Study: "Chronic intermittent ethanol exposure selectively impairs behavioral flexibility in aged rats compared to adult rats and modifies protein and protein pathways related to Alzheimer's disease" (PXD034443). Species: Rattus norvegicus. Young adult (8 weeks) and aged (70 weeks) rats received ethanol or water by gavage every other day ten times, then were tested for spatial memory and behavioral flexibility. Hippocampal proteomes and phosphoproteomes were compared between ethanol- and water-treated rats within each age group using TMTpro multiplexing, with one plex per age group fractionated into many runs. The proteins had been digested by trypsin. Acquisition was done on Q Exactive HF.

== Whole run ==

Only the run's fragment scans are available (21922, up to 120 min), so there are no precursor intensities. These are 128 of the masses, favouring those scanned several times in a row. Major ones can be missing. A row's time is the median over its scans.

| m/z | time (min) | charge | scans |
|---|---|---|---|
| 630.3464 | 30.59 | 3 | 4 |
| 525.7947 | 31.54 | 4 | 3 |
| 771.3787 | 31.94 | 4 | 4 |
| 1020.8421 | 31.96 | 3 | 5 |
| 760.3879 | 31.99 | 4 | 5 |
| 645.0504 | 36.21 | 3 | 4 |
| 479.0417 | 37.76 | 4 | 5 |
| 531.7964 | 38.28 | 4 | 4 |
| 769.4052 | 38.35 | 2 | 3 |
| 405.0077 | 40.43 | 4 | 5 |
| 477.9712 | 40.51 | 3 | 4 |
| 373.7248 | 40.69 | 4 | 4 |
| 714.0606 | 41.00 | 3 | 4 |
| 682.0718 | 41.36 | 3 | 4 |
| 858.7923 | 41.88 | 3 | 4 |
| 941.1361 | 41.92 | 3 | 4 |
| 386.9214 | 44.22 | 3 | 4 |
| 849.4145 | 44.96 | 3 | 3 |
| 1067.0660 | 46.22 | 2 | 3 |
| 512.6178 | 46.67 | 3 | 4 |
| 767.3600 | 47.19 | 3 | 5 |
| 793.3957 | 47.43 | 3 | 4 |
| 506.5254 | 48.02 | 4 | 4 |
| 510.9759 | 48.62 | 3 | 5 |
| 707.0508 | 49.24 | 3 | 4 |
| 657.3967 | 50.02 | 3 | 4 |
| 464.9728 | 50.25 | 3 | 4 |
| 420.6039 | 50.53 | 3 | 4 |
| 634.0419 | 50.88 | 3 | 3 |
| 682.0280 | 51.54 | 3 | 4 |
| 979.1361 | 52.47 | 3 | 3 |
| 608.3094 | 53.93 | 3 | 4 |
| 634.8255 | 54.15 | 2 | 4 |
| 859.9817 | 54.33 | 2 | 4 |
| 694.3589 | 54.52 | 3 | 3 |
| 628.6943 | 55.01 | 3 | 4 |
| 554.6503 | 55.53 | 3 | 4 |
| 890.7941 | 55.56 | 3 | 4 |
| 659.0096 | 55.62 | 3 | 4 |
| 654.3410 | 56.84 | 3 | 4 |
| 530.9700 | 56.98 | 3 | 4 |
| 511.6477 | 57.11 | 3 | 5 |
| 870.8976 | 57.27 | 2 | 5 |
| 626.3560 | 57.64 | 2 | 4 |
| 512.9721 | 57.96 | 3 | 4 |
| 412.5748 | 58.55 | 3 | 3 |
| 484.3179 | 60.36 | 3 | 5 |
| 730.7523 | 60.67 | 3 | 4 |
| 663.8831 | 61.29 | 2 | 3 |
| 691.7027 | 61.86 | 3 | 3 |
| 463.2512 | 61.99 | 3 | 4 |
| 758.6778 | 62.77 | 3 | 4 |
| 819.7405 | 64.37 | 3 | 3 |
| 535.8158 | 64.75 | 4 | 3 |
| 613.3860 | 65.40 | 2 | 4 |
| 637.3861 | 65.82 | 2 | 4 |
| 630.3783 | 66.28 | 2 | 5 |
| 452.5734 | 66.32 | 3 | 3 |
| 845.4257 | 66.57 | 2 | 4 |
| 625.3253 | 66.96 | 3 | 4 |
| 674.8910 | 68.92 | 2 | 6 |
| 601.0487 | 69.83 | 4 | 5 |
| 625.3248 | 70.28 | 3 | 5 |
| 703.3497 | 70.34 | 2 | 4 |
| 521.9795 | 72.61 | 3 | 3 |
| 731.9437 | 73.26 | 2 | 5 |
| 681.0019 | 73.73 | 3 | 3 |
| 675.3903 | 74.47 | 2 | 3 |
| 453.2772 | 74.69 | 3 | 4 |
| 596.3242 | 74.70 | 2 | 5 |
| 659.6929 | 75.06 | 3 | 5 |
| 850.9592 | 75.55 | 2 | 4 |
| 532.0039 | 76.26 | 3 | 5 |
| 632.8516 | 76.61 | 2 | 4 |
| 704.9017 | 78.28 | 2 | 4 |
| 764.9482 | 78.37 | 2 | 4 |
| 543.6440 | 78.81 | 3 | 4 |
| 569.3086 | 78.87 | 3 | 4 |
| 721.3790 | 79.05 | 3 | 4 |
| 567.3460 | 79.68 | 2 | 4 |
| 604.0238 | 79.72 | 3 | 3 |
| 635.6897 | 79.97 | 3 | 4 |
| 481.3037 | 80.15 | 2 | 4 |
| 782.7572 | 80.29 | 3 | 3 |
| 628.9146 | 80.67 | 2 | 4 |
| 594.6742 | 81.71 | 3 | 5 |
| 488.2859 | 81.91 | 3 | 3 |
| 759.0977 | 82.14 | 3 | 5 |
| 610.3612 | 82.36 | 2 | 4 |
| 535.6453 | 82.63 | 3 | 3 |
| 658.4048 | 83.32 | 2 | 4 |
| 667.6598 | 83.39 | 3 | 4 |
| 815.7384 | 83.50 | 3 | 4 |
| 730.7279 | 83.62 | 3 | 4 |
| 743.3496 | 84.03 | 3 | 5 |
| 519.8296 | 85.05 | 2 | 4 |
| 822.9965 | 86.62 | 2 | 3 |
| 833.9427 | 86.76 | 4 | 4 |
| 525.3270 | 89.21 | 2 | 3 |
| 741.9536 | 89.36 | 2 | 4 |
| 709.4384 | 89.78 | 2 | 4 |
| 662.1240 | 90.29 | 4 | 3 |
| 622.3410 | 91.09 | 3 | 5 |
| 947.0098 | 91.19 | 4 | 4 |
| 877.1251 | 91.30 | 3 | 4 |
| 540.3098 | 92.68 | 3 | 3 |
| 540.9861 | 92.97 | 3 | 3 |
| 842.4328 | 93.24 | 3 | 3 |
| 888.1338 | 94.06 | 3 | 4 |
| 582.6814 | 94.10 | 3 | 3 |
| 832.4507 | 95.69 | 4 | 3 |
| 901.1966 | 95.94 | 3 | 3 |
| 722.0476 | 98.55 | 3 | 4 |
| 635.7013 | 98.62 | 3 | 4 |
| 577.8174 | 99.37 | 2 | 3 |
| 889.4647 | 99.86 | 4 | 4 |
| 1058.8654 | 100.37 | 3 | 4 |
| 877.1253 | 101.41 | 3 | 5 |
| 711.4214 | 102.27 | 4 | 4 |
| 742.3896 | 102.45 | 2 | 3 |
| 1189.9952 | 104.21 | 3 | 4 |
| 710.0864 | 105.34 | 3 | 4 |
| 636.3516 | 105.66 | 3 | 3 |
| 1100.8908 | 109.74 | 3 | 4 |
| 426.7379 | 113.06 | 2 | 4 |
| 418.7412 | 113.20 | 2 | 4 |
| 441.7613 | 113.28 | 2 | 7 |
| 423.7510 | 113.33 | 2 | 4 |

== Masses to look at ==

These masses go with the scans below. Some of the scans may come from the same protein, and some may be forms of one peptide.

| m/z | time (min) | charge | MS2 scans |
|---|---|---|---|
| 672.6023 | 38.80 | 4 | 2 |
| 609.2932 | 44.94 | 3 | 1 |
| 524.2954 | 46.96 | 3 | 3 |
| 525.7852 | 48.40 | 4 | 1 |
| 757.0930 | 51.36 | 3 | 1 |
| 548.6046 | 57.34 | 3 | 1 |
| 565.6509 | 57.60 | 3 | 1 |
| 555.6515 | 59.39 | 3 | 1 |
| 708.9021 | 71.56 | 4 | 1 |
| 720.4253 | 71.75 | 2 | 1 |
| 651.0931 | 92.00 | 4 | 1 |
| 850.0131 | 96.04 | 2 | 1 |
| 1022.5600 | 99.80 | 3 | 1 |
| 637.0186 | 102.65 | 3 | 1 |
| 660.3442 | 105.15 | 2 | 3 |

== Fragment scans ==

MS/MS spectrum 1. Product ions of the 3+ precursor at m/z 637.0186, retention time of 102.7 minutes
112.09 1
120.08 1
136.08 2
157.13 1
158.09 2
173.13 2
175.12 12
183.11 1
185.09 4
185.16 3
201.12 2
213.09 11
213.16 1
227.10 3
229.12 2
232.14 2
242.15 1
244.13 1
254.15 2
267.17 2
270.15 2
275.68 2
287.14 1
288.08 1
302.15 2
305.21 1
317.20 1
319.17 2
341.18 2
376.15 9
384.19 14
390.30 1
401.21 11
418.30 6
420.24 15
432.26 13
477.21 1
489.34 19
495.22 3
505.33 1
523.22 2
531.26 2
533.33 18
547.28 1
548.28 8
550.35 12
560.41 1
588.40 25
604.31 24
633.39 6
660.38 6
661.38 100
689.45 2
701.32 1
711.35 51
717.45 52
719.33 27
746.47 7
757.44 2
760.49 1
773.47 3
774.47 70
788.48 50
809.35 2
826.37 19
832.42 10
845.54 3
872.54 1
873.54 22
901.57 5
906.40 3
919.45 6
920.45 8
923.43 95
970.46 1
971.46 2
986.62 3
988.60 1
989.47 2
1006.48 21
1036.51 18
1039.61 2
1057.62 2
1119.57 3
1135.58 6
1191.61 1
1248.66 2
Match: (+304.21)-DLQLVLPDYFPER
Conf.: very high, 99%
Identified fragments: 661.38 b3, 923.43 y7, 774.47 b4, 711.35 y5, 873.54 b5, 826.37 y6, 1036.51 y8, 533.33 b2, 420.24 b1, 384.19 y3-NH3, 175.12 y1, 401.21 y3, 213.09 int PD, 376.15 int PDY, 548.28 y4, 746.47 a4, 1135.58 y9, 633.39 a3, 185.09 int PD-CO, 845.54 a5, 986.62 b6, 906.40 y7-NH3, 227.10 int PE, 185.16 int LV-CO, 158.09 y1-NH3, 1248.66 y10, 809.35 y6-NH3, 531.26 y4-NH3, 523.22 int PDYF, 757.44 b4-NH3, 136.08 imm Y, 505.33 a2, 305.21 cleaved tag, 112.09 imm R-NH3, 120.08 imm F, 213.16 int LV, 287.14 y2-NH3, 242.15 int LQ

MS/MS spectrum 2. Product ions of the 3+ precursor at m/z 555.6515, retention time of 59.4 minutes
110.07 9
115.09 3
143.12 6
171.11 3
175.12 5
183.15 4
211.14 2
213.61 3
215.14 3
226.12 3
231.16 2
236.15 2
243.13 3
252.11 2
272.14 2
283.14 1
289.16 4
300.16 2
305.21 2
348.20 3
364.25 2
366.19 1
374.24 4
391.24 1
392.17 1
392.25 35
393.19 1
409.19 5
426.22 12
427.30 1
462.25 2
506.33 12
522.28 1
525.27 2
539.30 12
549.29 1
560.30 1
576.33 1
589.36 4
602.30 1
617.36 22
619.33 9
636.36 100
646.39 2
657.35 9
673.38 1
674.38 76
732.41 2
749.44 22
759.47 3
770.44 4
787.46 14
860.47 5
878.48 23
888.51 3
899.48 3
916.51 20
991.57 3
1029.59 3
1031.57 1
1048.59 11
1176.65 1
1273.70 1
Match: (+304.21)-SPQGLELPLHNR
Conf.: very high, 99%
Identified fragments: 636.36 y5, 674.38 b4, 392.25 b1, 878.48 y7, 617.36 b3, 749.44 y6, 916.51 b6, 787.46 b5, 426.22 y3, 539.30 y4, 1048.59 y9, 619.33 y5-NH3, 657.35 b4-NH3, 110.07 imm H, 143.12 int GL-CO, 860.47 y7-H2O, 409.19 y3-NH3, 175.12 y1, 183.15 int LP-CO, 770.44 b5-NH3, 289.16 y2, 589.36 a3, 759.47 a5, 899.48 b6-NH3, 171.11 int GL, 226.12 int PQ, 888.51 a6, 991.57 y8, 348.20 int PLH, 213.61 y3^2, 243.13 int LE, 215.14 int LE-CO, 1029.59 b7, 252.11 int HN, 732.41 y6-NH3, 305.21 cleaved tag, 364.25 a1, 272.14 y2-NH3, 462.25 int PLHN, 211.14 int LP, 646.39 a4, 300.16 int GLE, 525.27 int PQGLE, 283.14 int PQG, 522.28 y4-NH3, 1176.65 y10, 1031.57 y9-NH3, 1273.70 y11

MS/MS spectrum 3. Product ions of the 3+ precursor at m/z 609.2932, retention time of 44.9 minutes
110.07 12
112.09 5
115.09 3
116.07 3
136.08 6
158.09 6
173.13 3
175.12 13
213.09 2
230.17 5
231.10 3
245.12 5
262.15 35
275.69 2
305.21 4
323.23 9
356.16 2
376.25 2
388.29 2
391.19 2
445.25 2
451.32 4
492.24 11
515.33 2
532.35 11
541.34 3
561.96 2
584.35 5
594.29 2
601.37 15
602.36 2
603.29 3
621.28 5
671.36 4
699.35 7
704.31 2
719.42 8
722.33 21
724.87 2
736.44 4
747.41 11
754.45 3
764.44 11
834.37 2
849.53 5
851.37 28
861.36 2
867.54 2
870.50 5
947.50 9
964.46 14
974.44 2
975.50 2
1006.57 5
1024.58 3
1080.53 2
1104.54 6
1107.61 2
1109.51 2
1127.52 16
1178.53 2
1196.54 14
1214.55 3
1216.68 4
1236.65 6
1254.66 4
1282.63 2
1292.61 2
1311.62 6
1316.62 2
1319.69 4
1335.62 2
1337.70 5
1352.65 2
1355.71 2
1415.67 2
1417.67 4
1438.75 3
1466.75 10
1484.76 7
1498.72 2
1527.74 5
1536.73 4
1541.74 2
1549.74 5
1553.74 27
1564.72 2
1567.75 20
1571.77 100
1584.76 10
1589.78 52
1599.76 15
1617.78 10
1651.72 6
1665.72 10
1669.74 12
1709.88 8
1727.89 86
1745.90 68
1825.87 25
Match: (+304.21)-ARS(+79.97)YIETETESR
Conf.: very high, 99%
Identified fragments: 262.15 y2, 851.37 y7, 1825.87 precursor, 722.33 y6, 1127.52 y9, 601.37 b3-H3PO4, 1196.54 y10-H3PO4, 964.46 y8, 175.12 y1, 532.35 b2, 492.24 y4, 764.44 b4-H3PO4, 1466.75 b10-H3PO4, 947.50 a5, 699.35 b3, 136.08 imm Y, 1236.65 b8-H3PO4, 158.09 y1-NH3, 1104.54 b6, 1337.70 b9-H3PO4, 245.12 y2-NH3, 621.28 y5, 1006.57 b6-H3PO4, 112.09 imm R-NH3, 305.21 cleaved tag, 1536.73 a10, 1417.67 b9-H2O, 671.36 a3, 603.29 b7^2, 594.29 b7-H2O^2, 376.25 b1, 1109.51 y9-H2O, 1352.65 y11-H3PO4, 391.19 y3, 1107.61 b7-H3PO4, 975.50 b5, 1564.72 b10, 515.33 b2-NH3, 1316.62 b8-H2O

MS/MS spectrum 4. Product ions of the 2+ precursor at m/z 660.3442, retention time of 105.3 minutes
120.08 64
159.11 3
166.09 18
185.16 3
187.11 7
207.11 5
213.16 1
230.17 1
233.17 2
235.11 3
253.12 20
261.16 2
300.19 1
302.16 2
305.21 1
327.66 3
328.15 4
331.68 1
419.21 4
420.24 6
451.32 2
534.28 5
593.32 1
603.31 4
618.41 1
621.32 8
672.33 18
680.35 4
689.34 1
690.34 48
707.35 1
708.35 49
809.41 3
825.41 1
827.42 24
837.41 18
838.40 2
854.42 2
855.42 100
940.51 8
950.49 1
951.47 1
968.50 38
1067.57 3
Match: (+304.21)-DNSSFLVSF
Conf.: very high, 99%
Identified fragments: 855.42 b5, 120.08 imm F, 708.35 b4, 690.34 b4-H2O, 968.50 b6, 827.42 a5, 253.12 y2, 166.09 y1, 837.41 b5-H2O, 940.51 a6, 621.32 b3, 187.11 int VS, 420.24 b1, 534.28 b2, 680.35 a4, 603.31 b3-H2O, 1067.57 b7, 159.11 int VS-CO, 235.11 y2-H2O, 185.16 int LV-CO, 233.17 int FL-CO, 838.40 b5-NH3, 261.16 int FL, 593.32 a3, 213.16 int LV, 305.21 cleaved tag, 300.19 int LVS, 951.47 b6-NH3, 950.49 b6-H2O

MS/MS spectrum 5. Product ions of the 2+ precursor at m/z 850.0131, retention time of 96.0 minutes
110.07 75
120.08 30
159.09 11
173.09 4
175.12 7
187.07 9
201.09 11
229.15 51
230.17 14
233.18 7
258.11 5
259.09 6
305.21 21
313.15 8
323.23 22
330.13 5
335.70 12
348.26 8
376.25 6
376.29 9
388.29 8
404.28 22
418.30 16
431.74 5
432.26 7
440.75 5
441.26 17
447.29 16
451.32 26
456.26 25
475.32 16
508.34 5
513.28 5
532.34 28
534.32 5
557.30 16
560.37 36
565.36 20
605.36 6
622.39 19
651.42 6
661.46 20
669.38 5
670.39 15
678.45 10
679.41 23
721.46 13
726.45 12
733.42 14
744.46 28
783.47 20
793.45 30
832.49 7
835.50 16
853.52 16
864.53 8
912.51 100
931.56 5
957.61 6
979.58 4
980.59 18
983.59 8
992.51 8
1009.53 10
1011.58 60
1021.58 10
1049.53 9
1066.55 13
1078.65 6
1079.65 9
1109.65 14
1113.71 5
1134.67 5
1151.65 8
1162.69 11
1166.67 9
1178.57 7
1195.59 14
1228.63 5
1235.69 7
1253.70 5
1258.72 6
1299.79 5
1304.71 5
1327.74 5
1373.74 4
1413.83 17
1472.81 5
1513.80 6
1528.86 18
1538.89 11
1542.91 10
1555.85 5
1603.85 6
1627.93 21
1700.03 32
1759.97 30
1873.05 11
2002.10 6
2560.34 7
Match: (+304.21)-VAFVNWINK(+304.21)
Conf.: high, 90%
Identified fragments: 120.08 imm F, 451.32 y1, 404.28 b1, 305.21 cleaved tag, 565.36 y2, 622.39 b3, 835.50 b5, 475.32 b2, 721.46 b4, 159.09 imm W, 678.45 y3, 1021.58 b6, 376.29 a1, 864.53 y4, 1134.67 b7

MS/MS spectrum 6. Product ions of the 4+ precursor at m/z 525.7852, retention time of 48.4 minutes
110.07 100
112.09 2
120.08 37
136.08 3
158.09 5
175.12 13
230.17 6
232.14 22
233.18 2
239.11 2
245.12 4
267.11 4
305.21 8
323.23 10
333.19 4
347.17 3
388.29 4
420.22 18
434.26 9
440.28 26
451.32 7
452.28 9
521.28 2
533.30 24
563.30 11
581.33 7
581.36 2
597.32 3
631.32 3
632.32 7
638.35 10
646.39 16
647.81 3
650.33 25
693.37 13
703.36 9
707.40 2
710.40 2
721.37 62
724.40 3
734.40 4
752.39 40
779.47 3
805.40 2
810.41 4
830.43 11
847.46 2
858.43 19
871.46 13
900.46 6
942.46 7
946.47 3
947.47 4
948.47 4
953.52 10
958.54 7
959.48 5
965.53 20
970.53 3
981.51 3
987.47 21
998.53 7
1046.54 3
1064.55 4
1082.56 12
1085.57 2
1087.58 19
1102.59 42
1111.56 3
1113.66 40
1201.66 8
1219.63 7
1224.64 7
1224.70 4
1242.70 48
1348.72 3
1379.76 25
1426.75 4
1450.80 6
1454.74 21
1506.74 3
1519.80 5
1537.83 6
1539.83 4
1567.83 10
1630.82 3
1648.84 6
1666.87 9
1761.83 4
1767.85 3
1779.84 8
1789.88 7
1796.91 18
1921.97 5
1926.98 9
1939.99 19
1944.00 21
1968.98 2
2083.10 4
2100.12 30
Match: (+304.21)-FEGNFVHGEK(+304.21)N(+0.98)GR
Conf.: very high, 99%
Identified fragments: 110.07 imm H, 1102.59 y7, 752.39 b4, 120.08 imm F, 2100.12 precursor, 232.14 y2, 965.53 y6, 175.12 y1, 638.35 b3, 452.28 b1, 305.21 cleaved tag, 1201.66 y8, 581.33 b2, 998.53 b6, 1648.84 y12, 1519.80 y11, 158.09 y1-NH3, 734.40 int GEK(+304.21)N(+0.98), 1348.72 y9, 347.17 y3, 724.40 a4, 779.47 y4, 970.53 a6, 1630.82 y12-H2O, 521.28 precursor-H2O^4, 112.09 imm R-NH3, 1085.57 y7-NH3

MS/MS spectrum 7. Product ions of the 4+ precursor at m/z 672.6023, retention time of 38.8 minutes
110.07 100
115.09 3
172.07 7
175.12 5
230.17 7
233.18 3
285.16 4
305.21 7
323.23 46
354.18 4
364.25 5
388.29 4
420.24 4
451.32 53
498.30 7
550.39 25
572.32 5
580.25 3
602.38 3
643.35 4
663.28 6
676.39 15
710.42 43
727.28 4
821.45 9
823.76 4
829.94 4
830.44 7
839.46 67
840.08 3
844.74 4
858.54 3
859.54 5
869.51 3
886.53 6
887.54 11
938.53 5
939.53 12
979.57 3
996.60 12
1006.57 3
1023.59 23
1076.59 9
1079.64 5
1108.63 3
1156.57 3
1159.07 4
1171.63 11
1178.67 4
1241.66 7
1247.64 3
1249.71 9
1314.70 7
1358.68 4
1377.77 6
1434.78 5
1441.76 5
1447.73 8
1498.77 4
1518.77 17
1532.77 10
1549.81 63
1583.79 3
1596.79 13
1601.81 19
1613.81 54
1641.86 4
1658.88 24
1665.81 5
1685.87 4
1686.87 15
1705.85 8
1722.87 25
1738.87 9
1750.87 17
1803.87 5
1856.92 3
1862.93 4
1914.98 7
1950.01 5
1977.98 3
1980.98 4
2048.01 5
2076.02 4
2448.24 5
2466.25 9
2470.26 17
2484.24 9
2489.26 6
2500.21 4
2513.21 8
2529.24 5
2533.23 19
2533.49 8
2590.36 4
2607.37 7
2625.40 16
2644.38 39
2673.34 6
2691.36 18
Match: (+304.21)-NGLSPLHM(+15.99)AAQGDHVEC(+57.02)VK(+304.21)
Conf.: very high, 99%
Identified fragments: 110.07 imm H, 839.46 y4, 451.32 y1, 710.42 y3, 550.39 y2, 1023.59 b7, 676.39 b4, 821.45 y4-H2O, 1241.66 b9, 305.21 cleaved tag, 886.53 b6, 938.53 y5, 1685.87 b14-CH4SO, 1358.68 y9-NH3, 869.51 b6-NH3, 1006.57 b7-NH3, 1977.98 b16, 1247.64 y8, 858.54 a6

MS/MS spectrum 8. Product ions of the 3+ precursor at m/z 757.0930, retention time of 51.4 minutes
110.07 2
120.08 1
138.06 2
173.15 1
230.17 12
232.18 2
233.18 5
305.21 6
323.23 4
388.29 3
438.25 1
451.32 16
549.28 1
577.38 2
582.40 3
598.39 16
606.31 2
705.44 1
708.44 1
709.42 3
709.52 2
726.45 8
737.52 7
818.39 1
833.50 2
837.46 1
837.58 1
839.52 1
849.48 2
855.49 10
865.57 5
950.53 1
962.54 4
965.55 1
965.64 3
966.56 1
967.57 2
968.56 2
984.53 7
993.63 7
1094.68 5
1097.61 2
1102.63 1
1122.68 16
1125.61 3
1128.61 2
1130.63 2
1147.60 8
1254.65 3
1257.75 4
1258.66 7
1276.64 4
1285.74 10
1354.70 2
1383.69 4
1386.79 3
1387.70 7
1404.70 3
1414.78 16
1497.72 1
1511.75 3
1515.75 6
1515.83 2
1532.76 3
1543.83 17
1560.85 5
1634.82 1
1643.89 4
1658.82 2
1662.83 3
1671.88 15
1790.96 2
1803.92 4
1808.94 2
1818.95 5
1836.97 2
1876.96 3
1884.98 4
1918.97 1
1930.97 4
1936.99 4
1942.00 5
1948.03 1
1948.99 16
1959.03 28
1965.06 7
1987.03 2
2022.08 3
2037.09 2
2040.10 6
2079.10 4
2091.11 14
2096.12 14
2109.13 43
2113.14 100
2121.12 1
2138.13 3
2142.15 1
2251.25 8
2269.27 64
Match: (+304.21)-K(+304.21)QQEYEEQFK(+304.21)
Conf.: very high, 99%
Identified fragments: 2269.27 precursor, 1543.83 b7, 1122.68 b4, 451.32 y1, 1414.78 b6, 598.39 y2, 1671.88 b8, 855.49 y4, 1285.74 b5, 1147.60 y6, 726.45 y3, 737.52 b1, 984.53 y5, 993.63 b3, 305.21 cleaved tag, 865.57 b2, 1818.95 b9, 1094.68 a4, 1276.64 y7, 1643.89 a8, 1257.75 a5, 1386.79 a6, 709.42 y3-NH3, 1532.76 y9, 1404.70 y8, 965.64 a3, 1515.83 a7, 1790.96 a9, 709.52 a1, 120.08 imm F, 837.58 a2

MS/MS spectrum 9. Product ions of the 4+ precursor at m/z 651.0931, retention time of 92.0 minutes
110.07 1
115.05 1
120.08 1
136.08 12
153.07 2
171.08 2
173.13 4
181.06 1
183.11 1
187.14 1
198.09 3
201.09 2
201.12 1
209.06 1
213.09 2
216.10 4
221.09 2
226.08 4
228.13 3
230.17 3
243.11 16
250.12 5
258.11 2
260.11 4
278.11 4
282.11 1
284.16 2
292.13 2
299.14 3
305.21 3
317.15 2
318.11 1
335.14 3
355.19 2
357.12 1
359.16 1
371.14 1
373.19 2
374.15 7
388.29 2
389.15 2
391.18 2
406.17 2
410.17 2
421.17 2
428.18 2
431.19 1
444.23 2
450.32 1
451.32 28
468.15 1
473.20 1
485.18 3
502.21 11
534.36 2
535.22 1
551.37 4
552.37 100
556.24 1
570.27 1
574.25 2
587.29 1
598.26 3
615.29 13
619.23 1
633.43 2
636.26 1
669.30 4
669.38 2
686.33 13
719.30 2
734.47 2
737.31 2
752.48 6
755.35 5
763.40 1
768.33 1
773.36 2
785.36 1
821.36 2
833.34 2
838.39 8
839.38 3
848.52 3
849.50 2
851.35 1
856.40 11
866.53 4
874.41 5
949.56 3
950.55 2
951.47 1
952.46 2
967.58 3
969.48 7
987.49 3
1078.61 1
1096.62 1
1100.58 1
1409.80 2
Match: NQMQIASTLLNYGAETNTVTK(+304.21)
Conf.: very high, 99%
Identified fragments: 552.37 y2, 451.32 y1, 243.11 b2, 615.29 b5, 686.33 b6, 136.08 imm Y, 502.21 b4, 856.40 b8-H2O, 969.48 b9-H2O, 374.15 b3, 752.48 y4, 755.35 b7-H2O, 250.12 int NY-CO, 874.41 b8, 226.08 b2-NH3, 278.11 int NY, 260.11 int QM, 216.10 int TN, 866.53 y5, 669.30 b6-NH3, 173.13 int TV-CO, 848.52 y5-H2O, 299.14 int TNT-H2O, 335.14 int NYG, 987.49 b9, 598.26 b5-NH3, 228.13 int LN, 198.09 int TN-H2O, 967.58 y6, 949.56 y6-H2O, 485.18 b4-NH3, 305.21 cleaved tag, 773.36 b7, 373.19 int MQI, 258.11 int GAE, 534.36 y2-H2O, 849.50 y5-NH3, 734.47 y4-H2O, 633.43 y3-H2O, 406.17 int NYGA, 317.15 int TNT, 201.09 int AE, 292.13 int YGA, 950.55 y6-NH3, 221.09 int YG, 421.17 int YGAE, 444.23 int MQIA, 201.12 int TV, 1078.61 y7-H2O, 359.16 int GAET, 357.12 b3-NH3, 587.29 a5, 1096.62 y7, 183.11 int TV-H2O, 1100.58 b10

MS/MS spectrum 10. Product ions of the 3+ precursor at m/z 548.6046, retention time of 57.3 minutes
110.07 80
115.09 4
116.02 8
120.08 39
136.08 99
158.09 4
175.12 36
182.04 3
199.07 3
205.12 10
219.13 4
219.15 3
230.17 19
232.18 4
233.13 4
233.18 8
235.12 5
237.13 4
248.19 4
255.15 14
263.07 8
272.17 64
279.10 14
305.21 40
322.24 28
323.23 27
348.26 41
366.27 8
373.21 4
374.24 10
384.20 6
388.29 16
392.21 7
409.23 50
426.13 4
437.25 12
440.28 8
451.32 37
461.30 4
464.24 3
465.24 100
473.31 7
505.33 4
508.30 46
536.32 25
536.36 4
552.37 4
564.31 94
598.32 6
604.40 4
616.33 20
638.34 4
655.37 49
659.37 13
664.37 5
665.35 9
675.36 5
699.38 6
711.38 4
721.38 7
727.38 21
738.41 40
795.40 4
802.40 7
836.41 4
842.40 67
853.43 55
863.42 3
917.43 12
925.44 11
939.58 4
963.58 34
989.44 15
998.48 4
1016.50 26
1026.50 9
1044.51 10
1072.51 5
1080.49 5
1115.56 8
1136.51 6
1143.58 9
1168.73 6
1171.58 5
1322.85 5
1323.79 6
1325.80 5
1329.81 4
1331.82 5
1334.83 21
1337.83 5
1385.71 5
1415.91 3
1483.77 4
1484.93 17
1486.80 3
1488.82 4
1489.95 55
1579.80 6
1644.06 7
Match: (+304.21)-C(+57.02)VYDM(+15.99)FVHPR
Conf.: very high, 99%
Identified fragments: 465.24 b1, 136.08 imm Y, 564.31 b2, 110.07 imm H, 842.40 b4, 272.17 y2, 853.43 y7-CH4SO, 409.23 y3, 655.37 y5, 508.30 y4, 738.41 y6-CH4SO, 305.21 cleaved tag, 120.08 imm F, 175.12 y1, 1016.50 y8-CH4SO, 536.32 a2, 727.38 b3, 989.44 b5, 279.10 int YD, 255.15 y2-NH3, 917.43 y7, 437.25 a1, 925.44 b5-CH4SO, 205.12 y3^2, 1115.56 y9-CH4SO, 263.07 int DM(+15.99), 392.21 y3-NH3, 802.40 y6, 699.38 a3, 384.20 int FVH, 1136.51 b6, 235.12 int HP, 1072.51 b6-CH4SO, 1080.49 y8, 1171.58 b7-CH4SO, 426.13 int YDM(+15.99), 237.13 int VH, 638.34 y5-NH3, 158.09 y1-NH3

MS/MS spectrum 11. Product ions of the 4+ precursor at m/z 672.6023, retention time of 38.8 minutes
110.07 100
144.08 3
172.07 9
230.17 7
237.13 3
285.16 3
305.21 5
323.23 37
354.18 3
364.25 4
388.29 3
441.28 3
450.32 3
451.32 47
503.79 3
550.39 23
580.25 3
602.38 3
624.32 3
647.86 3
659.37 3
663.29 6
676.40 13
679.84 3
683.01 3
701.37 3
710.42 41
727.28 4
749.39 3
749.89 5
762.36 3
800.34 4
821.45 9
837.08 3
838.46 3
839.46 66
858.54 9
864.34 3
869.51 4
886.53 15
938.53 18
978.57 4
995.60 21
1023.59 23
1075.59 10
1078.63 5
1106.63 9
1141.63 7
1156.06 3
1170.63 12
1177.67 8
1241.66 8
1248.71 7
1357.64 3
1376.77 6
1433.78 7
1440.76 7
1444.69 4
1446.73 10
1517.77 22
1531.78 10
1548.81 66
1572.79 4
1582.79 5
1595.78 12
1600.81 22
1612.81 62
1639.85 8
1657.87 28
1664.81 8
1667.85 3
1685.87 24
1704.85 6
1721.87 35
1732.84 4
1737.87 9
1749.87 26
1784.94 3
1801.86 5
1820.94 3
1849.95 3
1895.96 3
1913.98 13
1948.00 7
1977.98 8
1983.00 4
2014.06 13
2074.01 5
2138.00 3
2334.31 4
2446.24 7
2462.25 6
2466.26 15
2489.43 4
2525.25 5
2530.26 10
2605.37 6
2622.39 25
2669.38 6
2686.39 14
The same precursor as scan 7 and at about the same time. Recurring here: scan 7's b7, b9, b16, y1, y2, y3, y4 and y5.
Match: (+304.21)-NGLSPLHM(+15.99)AAQGDHVEC(+57.02)VK(+304.21)
Conf.: very high, 99%
Identified fragments: 110.07 imm H, 839.46 y4, 1548.81 b13-CH4SO, 1612.81 b13, 451.32 y1, 710.42 y3, 1721.87 a14, 1749.87 b14, 1685.87 b14-CH4SO, 1023.59 b7, 550.39 y2, 1600.81 y12-CH4SO, 1517.77 y11, 995.60 a7, 938.53 y5, 886.53 b6, 676.40 b4, 1913.98 b16-CH4SO, 1170.63 b8, 1595.78 b13-NH3, 1075.59 y6, 1446.73 y10, 858.54 a6, 1737.87 y13-CH4SO, 821.45 y4-H2O, 1106.63 b8-CH4SO, 1177.67 b9-CH4SO, 1664.81 y12, 1241.66 b9, 1977.98 b16, 1948.00 y15-CH4SO, 1248.71 b10-CH4SO, 1440.76 b11, 1433.78 b12-CH4SO, 1376.77 b11-CH4SO, 1801.86 y13, 305.21 cleaved tag, 2074.01 b17-CH4SO, 1732.84 b14-NH3, 869.51 b6-NH3, 624.32 y8^2, 749.39 b12^2, 503.79 b7-NH3^2, 237.13 int HV, 659.37 b4-NH3, 2138.00 b17, 679.84 y9-NH3^2, 1784.94 b15-CH4SO

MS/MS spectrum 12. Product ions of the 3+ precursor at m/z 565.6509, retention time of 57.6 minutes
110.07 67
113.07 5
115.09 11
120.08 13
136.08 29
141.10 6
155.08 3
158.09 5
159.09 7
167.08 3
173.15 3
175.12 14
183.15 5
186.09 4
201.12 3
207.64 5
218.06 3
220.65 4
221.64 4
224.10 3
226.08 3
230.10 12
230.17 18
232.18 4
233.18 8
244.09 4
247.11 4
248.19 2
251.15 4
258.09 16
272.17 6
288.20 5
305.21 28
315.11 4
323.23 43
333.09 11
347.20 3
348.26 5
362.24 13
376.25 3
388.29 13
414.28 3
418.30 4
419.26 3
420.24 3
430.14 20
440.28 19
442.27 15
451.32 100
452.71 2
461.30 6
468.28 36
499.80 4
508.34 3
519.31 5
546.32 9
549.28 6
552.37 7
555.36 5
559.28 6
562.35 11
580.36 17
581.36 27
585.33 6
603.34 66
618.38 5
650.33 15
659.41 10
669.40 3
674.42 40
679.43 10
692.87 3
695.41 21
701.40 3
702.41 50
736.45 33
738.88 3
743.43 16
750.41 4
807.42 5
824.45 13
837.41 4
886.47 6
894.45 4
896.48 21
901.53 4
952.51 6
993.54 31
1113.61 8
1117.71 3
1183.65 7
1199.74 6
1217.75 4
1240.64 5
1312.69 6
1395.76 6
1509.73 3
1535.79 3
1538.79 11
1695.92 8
Match: (+304.21)-GPSGVPC(+57.02)GDIK(+304.21)
Conf.: very high, 99%
Identified fragments: 451.32 y1, 603.34 b4, 702.41 b5, 674.42 a5, 736.45 y4, 993.54 y6, 305.21 cleaved tag, 896.48 y5, 430.14 int PC(+57.02)GD, 362.24 b1, 333.09 int C(+57.02)GD, 679.43 y3, 546.32 b3, 585.33 b4-H2O, 315.11 int PC(+57.02)G

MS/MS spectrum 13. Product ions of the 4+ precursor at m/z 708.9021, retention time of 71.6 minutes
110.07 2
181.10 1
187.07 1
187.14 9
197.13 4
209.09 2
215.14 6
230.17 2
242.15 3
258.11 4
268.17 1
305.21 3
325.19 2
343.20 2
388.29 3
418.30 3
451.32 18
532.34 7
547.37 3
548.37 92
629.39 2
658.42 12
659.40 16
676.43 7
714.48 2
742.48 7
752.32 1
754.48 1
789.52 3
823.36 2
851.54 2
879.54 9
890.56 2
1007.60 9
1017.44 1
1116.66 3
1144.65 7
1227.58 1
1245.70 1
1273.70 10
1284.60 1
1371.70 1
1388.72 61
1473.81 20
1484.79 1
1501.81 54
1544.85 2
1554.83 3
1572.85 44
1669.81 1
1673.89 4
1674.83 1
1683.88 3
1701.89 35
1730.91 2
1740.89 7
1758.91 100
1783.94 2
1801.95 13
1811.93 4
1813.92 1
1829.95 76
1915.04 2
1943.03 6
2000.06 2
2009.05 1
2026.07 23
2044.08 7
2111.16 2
Match: (+304.21)-INPLHQHEDIAEGAITIQPK(+304.21)
Conf.: very high, 99%
Identified fragments: 1758.91 b13, 548.37 y2, 1829.95 b14, 1388.72 b9, 1501.81 b10, 1572.85 b11, 1701.89 b12, 2026.07 b16-H2O, 1473.81 a10, 451.32 y1, 659.40 y3-NH3, 1801.95 a14, 658.42 y3-H2O, 1273.70 b8, 187.14 int IT-CO, 1007.60 b6, 879.54 b5, 742.48 b4, 532.34 b2, 2044.08 b16, 1740.89 b13-H2O, 676.43 y3, 1144.65 b7, 1943.03 b15, 215.14 int IT, 1673.89 a12, 258.11 int AEG, 1811.93 b14-H2O, 197.13 int IT-H2O, 418.30 b1, 789.52 y4, 305.21 cleaved tag, 242.15 int IQ, 1683.88 b12-H2O, 1554.83 b11-H2O, 1116.66 a7, 1915.04 a15, 110.07 imm H, 890.56 y5, 1730.91 a13, 343.20 int TIQ, 325.19 int NPL, 1544.85 a11, 851.54 a5, 629.39 b3, 714.48 a4, 1371.70 b9-NH3, 1245.70 a8, 1484.79 b10-NH3, 187.07 int EG

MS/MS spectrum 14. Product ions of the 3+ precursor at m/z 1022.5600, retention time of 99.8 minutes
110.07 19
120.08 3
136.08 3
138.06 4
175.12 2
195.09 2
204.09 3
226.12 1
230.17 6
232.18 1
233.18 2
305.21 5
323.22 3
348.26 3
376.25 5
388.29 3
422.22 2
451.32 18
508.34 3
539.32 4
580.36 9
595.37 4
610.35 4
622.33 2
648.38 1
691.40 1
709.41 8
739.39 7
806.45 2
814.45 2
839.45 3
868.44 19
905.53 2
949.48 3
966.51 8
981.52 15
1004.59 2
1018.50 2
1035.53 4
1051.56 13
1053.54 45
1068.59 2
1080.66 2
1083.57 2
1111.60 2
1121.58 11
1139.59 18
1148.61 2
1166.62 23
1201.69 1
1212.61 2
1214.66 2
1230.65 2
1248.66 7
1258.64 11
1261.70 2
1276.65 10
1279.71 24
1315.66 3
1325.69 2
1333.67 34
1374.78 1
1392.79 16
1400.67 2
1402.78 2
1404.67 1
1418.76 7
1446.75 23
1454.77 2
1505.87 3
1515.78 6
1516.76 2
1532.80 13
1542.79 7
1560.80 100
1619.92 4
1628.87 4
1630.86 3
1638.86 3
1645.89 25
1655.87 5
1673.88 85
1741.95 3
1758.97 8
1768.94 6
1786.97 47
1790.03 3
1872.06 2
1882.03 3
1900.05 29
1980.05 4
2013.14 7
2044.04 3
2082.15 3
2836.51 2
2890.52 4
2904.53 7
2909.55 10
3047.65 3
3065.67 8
Match: (+304.21)-AYAEELASHGLNIILISQEEEK(+304.21)
Conf.: very high, 99%
Identified fragments: 1560.80 b12, 1673.88 b13, 1786.97 b14, 1053.54 y6, 1333.67 b10, 1900.05 b15, 1645.89 a13, 1279.71 y8, 1446.75 b11, 1166.62 y7, 868.44 b5, 110.07 imm H, 451.32 y1, 1139.59 b8, 1392.79 y9, 981.52 b6, 1532.80 a12, 1258.64 b9-H2O, 1121.58 b8-H2O, 1276.65 b9, 580.36 y2, 709.41 y3, 966.51 y5, 1758.97 a14, 3065.67 precursor, 1418.76 a11, 2013.14 b16, 739.39 b4, 1542.79 b12-H2O, 1248.66 a9, 1768.94 b14-H2O, 305.21 cleaved tag, 1655.87 b13-H2O, 376.25 b1, 610.35 b3, 1619.92 y11, 539.32 b2, 1035.53 y6-H2O, 2082.15 b17-H2O, 1790.03 y13, 1882.03 b15-H2O, 1505.87 y10, 136.08 imm Y, 348.26 a1, 949.48 y5-NH3, 1315.66 b10-H2O, 1148.61 y7-H2O, 1261.70 y8-H2O, 1111.60 a8, 1872.06 a15, 422.22 int HGLN, 195.09 int HG, 691.40 y3-H2O, 1374.78 y9-H2O

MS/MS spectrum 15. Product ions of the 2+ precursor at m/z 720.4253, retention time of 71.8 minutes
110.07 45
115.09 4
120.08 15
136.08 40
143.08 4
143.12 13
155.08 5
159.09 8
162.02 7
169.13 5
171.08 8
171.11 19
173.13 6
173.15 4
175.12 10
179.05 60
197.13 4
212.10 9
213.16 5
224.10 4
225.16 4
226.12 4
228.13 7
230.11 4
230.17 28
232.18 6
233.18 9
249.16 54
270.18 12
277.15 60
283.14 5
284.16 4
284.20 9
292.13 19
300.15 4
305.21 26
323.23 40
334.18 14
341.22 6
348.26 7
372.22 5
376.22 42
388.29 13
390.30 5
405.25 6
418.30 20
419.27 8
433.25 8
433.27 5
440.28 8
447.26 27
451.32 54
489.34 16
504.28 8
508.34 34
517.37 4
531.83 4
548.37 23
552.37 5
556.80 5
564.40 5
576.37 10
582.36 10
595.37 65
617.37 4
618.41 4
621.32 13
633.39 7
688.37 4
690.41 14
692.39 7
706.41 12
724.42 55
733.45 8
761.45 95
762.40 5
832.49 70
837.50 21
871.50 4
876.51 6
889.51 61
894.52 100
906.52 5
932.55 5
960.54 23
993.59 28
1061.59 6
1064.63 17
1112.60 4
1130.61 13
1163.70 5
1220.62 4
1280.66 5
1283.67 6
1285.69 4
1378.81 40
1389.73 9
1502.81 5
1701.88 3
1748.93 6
Match: YIVAVGLESGK(+304.21)
Conf.: very high, 99%
Identified fragments: 894.52 y6, 595.37 y3, 277.15 b2, 724.42 y4, 451.32 y1, 249.16 a2, 376.22 b3, 136.08 imm Y, 508.34 y2, 993.59 y7, 447.26 b4, 305.21 cleaved tag, 837.50 y5, 1064.63 y8, 706.41 y4-H2O, 270.18 int VAV, 284.20 int IVA, 419.27 a4, 228.13 int AVG, 341.22 int AVGL, 876.51 y6-H2O, 1163.70 y9

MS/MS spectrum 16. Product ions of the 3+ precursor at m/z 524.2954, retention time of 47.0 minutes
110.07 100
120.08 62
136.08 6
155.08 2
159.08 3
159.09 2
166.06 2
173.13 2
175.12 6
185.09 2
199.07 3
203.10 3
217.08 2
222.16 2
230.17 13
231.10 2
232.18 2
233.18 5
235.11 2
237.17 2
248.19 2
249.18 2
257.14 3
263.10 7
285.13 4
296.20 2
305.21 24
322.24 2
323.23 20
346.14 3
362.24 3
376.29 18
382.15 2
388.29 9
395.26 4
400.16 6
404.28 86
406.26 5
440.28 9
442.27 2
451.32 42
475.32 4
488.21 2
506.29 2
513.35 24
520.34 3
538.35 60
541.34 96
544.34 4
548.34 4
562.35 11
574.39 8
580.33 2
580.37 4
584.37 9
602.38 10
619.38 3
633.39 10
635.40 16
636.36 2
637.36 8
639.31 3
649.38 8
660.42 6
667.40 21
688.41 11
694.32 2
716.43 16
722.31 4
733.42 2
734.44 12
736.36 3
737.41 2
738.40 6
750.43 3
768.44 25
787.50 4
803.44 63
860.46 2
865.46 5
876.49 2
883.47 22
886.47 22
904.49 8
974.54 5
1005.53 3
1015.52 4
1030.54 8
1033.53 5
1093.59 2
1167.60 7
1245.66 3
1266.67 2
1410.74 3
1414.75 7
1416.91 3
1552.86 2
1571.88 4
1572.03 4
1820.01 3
Match: (+304.21)-VHFDTESK(+304.21)
Conf.: very high, 99%
Identified fragments: 110.07 imm H, 541.34 b2, 404.28 b1, 803.44 b4, 120.08 imm F, 538.35 y2, 451.32 y1, 768.44 y4, 305.21 cleaved tag, 513.35 a2, 886.47 b5-H2O, 883.47 y5, 667.40 y3, 376.29 a1, 688.41 b3, 649.38 y3-H2O, 904.49 b5, 1030.54 y6, 263.10 int FD, 1167.60 y7, 400.16 int HFD, 660.42 a3, 865.46 y5-H2O, 1033.53 b6, 285.13 int HF, 1015.52 b6-H2O, 203.10 int TE-CO, 257.14 int HF-CO, 750.43 y4-H2O, 520.34 y2-H2O, 199.07 int DT-H2O, 1005.53 a6, 231.10 int TE, 235.11 int FD-CO, 217.08 int DT, 876.49 a5

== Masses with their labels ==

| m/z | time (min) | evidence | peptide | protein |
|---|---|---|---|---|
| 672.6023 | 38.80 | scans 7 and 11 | (+304.21)-NGLSPLHM(+15.99)AAQGDHVEC(+57.02)VK(+304.21) | Ank2 |
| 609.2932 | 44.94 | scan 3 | (+304.21)-ARS(+79.97)YIETETESR | Ank2 |
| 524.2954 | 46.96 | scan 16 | (+304.21)-VHFDTESK(+304.21) | Gfm1 |
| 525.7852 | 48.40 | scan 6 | (+304.21)-FEGNFVHGEK(+304.21)N(+0.98)GR | Setd7 |
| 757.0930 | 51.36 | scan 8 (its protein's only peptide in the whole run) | (+304.21)-K(+304.21)QQEYEEQFK(+304.21) | Psme3ip1 (rests on one peptide) |
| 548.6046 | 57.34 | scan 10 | (+304.21)-C(+57.02)VYDM(+15.99)FVHPR | Setd7 |
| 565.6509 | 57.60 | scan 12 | (+304.21)-GPSGVPC(+57.02)GDIK(+304.21) | Grm7 |
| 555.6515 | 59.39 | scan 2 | (+304.21)-SPQGLELPLHNR | Ank2 |
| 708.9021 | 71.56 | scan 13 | (+304.21)-INPLHQHEDIAEGAITIQPK(+304.21) | Grm7 |
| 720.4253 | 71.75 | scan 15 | YIVAVGLESGK(+304.21) | Elp2 |
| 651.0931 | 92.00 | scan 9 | NQMQIASTLLNYGAETNTVTK(+304.21) | Ank2 |
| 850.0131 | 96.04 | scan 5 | (+304.21)-VAFVNWINK(+304.21) | a variant or close relative of Pls3 |
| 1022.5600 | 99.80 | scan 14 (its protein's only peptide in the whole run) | (+304.21)-AYAEELASHGLNIILISQEEEK(+304.21) | Hsdl1 (rests on one peptide) |
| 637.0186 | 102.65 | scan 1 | (+304.21)-DLQLVLPDYFPER | Kctd12 |
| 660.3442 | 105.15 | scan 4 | (+304.21)-DNSSFLVSF | a variant or close relative of Ank2 |

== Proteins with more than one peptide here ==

- Scans 2, 3, 4, 7, 9 and 11: 5 peptides of Ankyrin 2 (Ank2, A0A0G2KAS9) or of its close relatives.
- Scans 6 and 10: 2 peptides of Histone-lysine N-methyltransferase SETD7 (Setd7, A0A8I6A0F7). These scans cover residues 37-49 and 304-313 of its 367 residues.
- Scans 12 and 13: 2 peptides of Metabotropic glutamate receptor 7 (Grm7, P35400). These scans cover residues 61-71 and 320-339 of its 915 residues.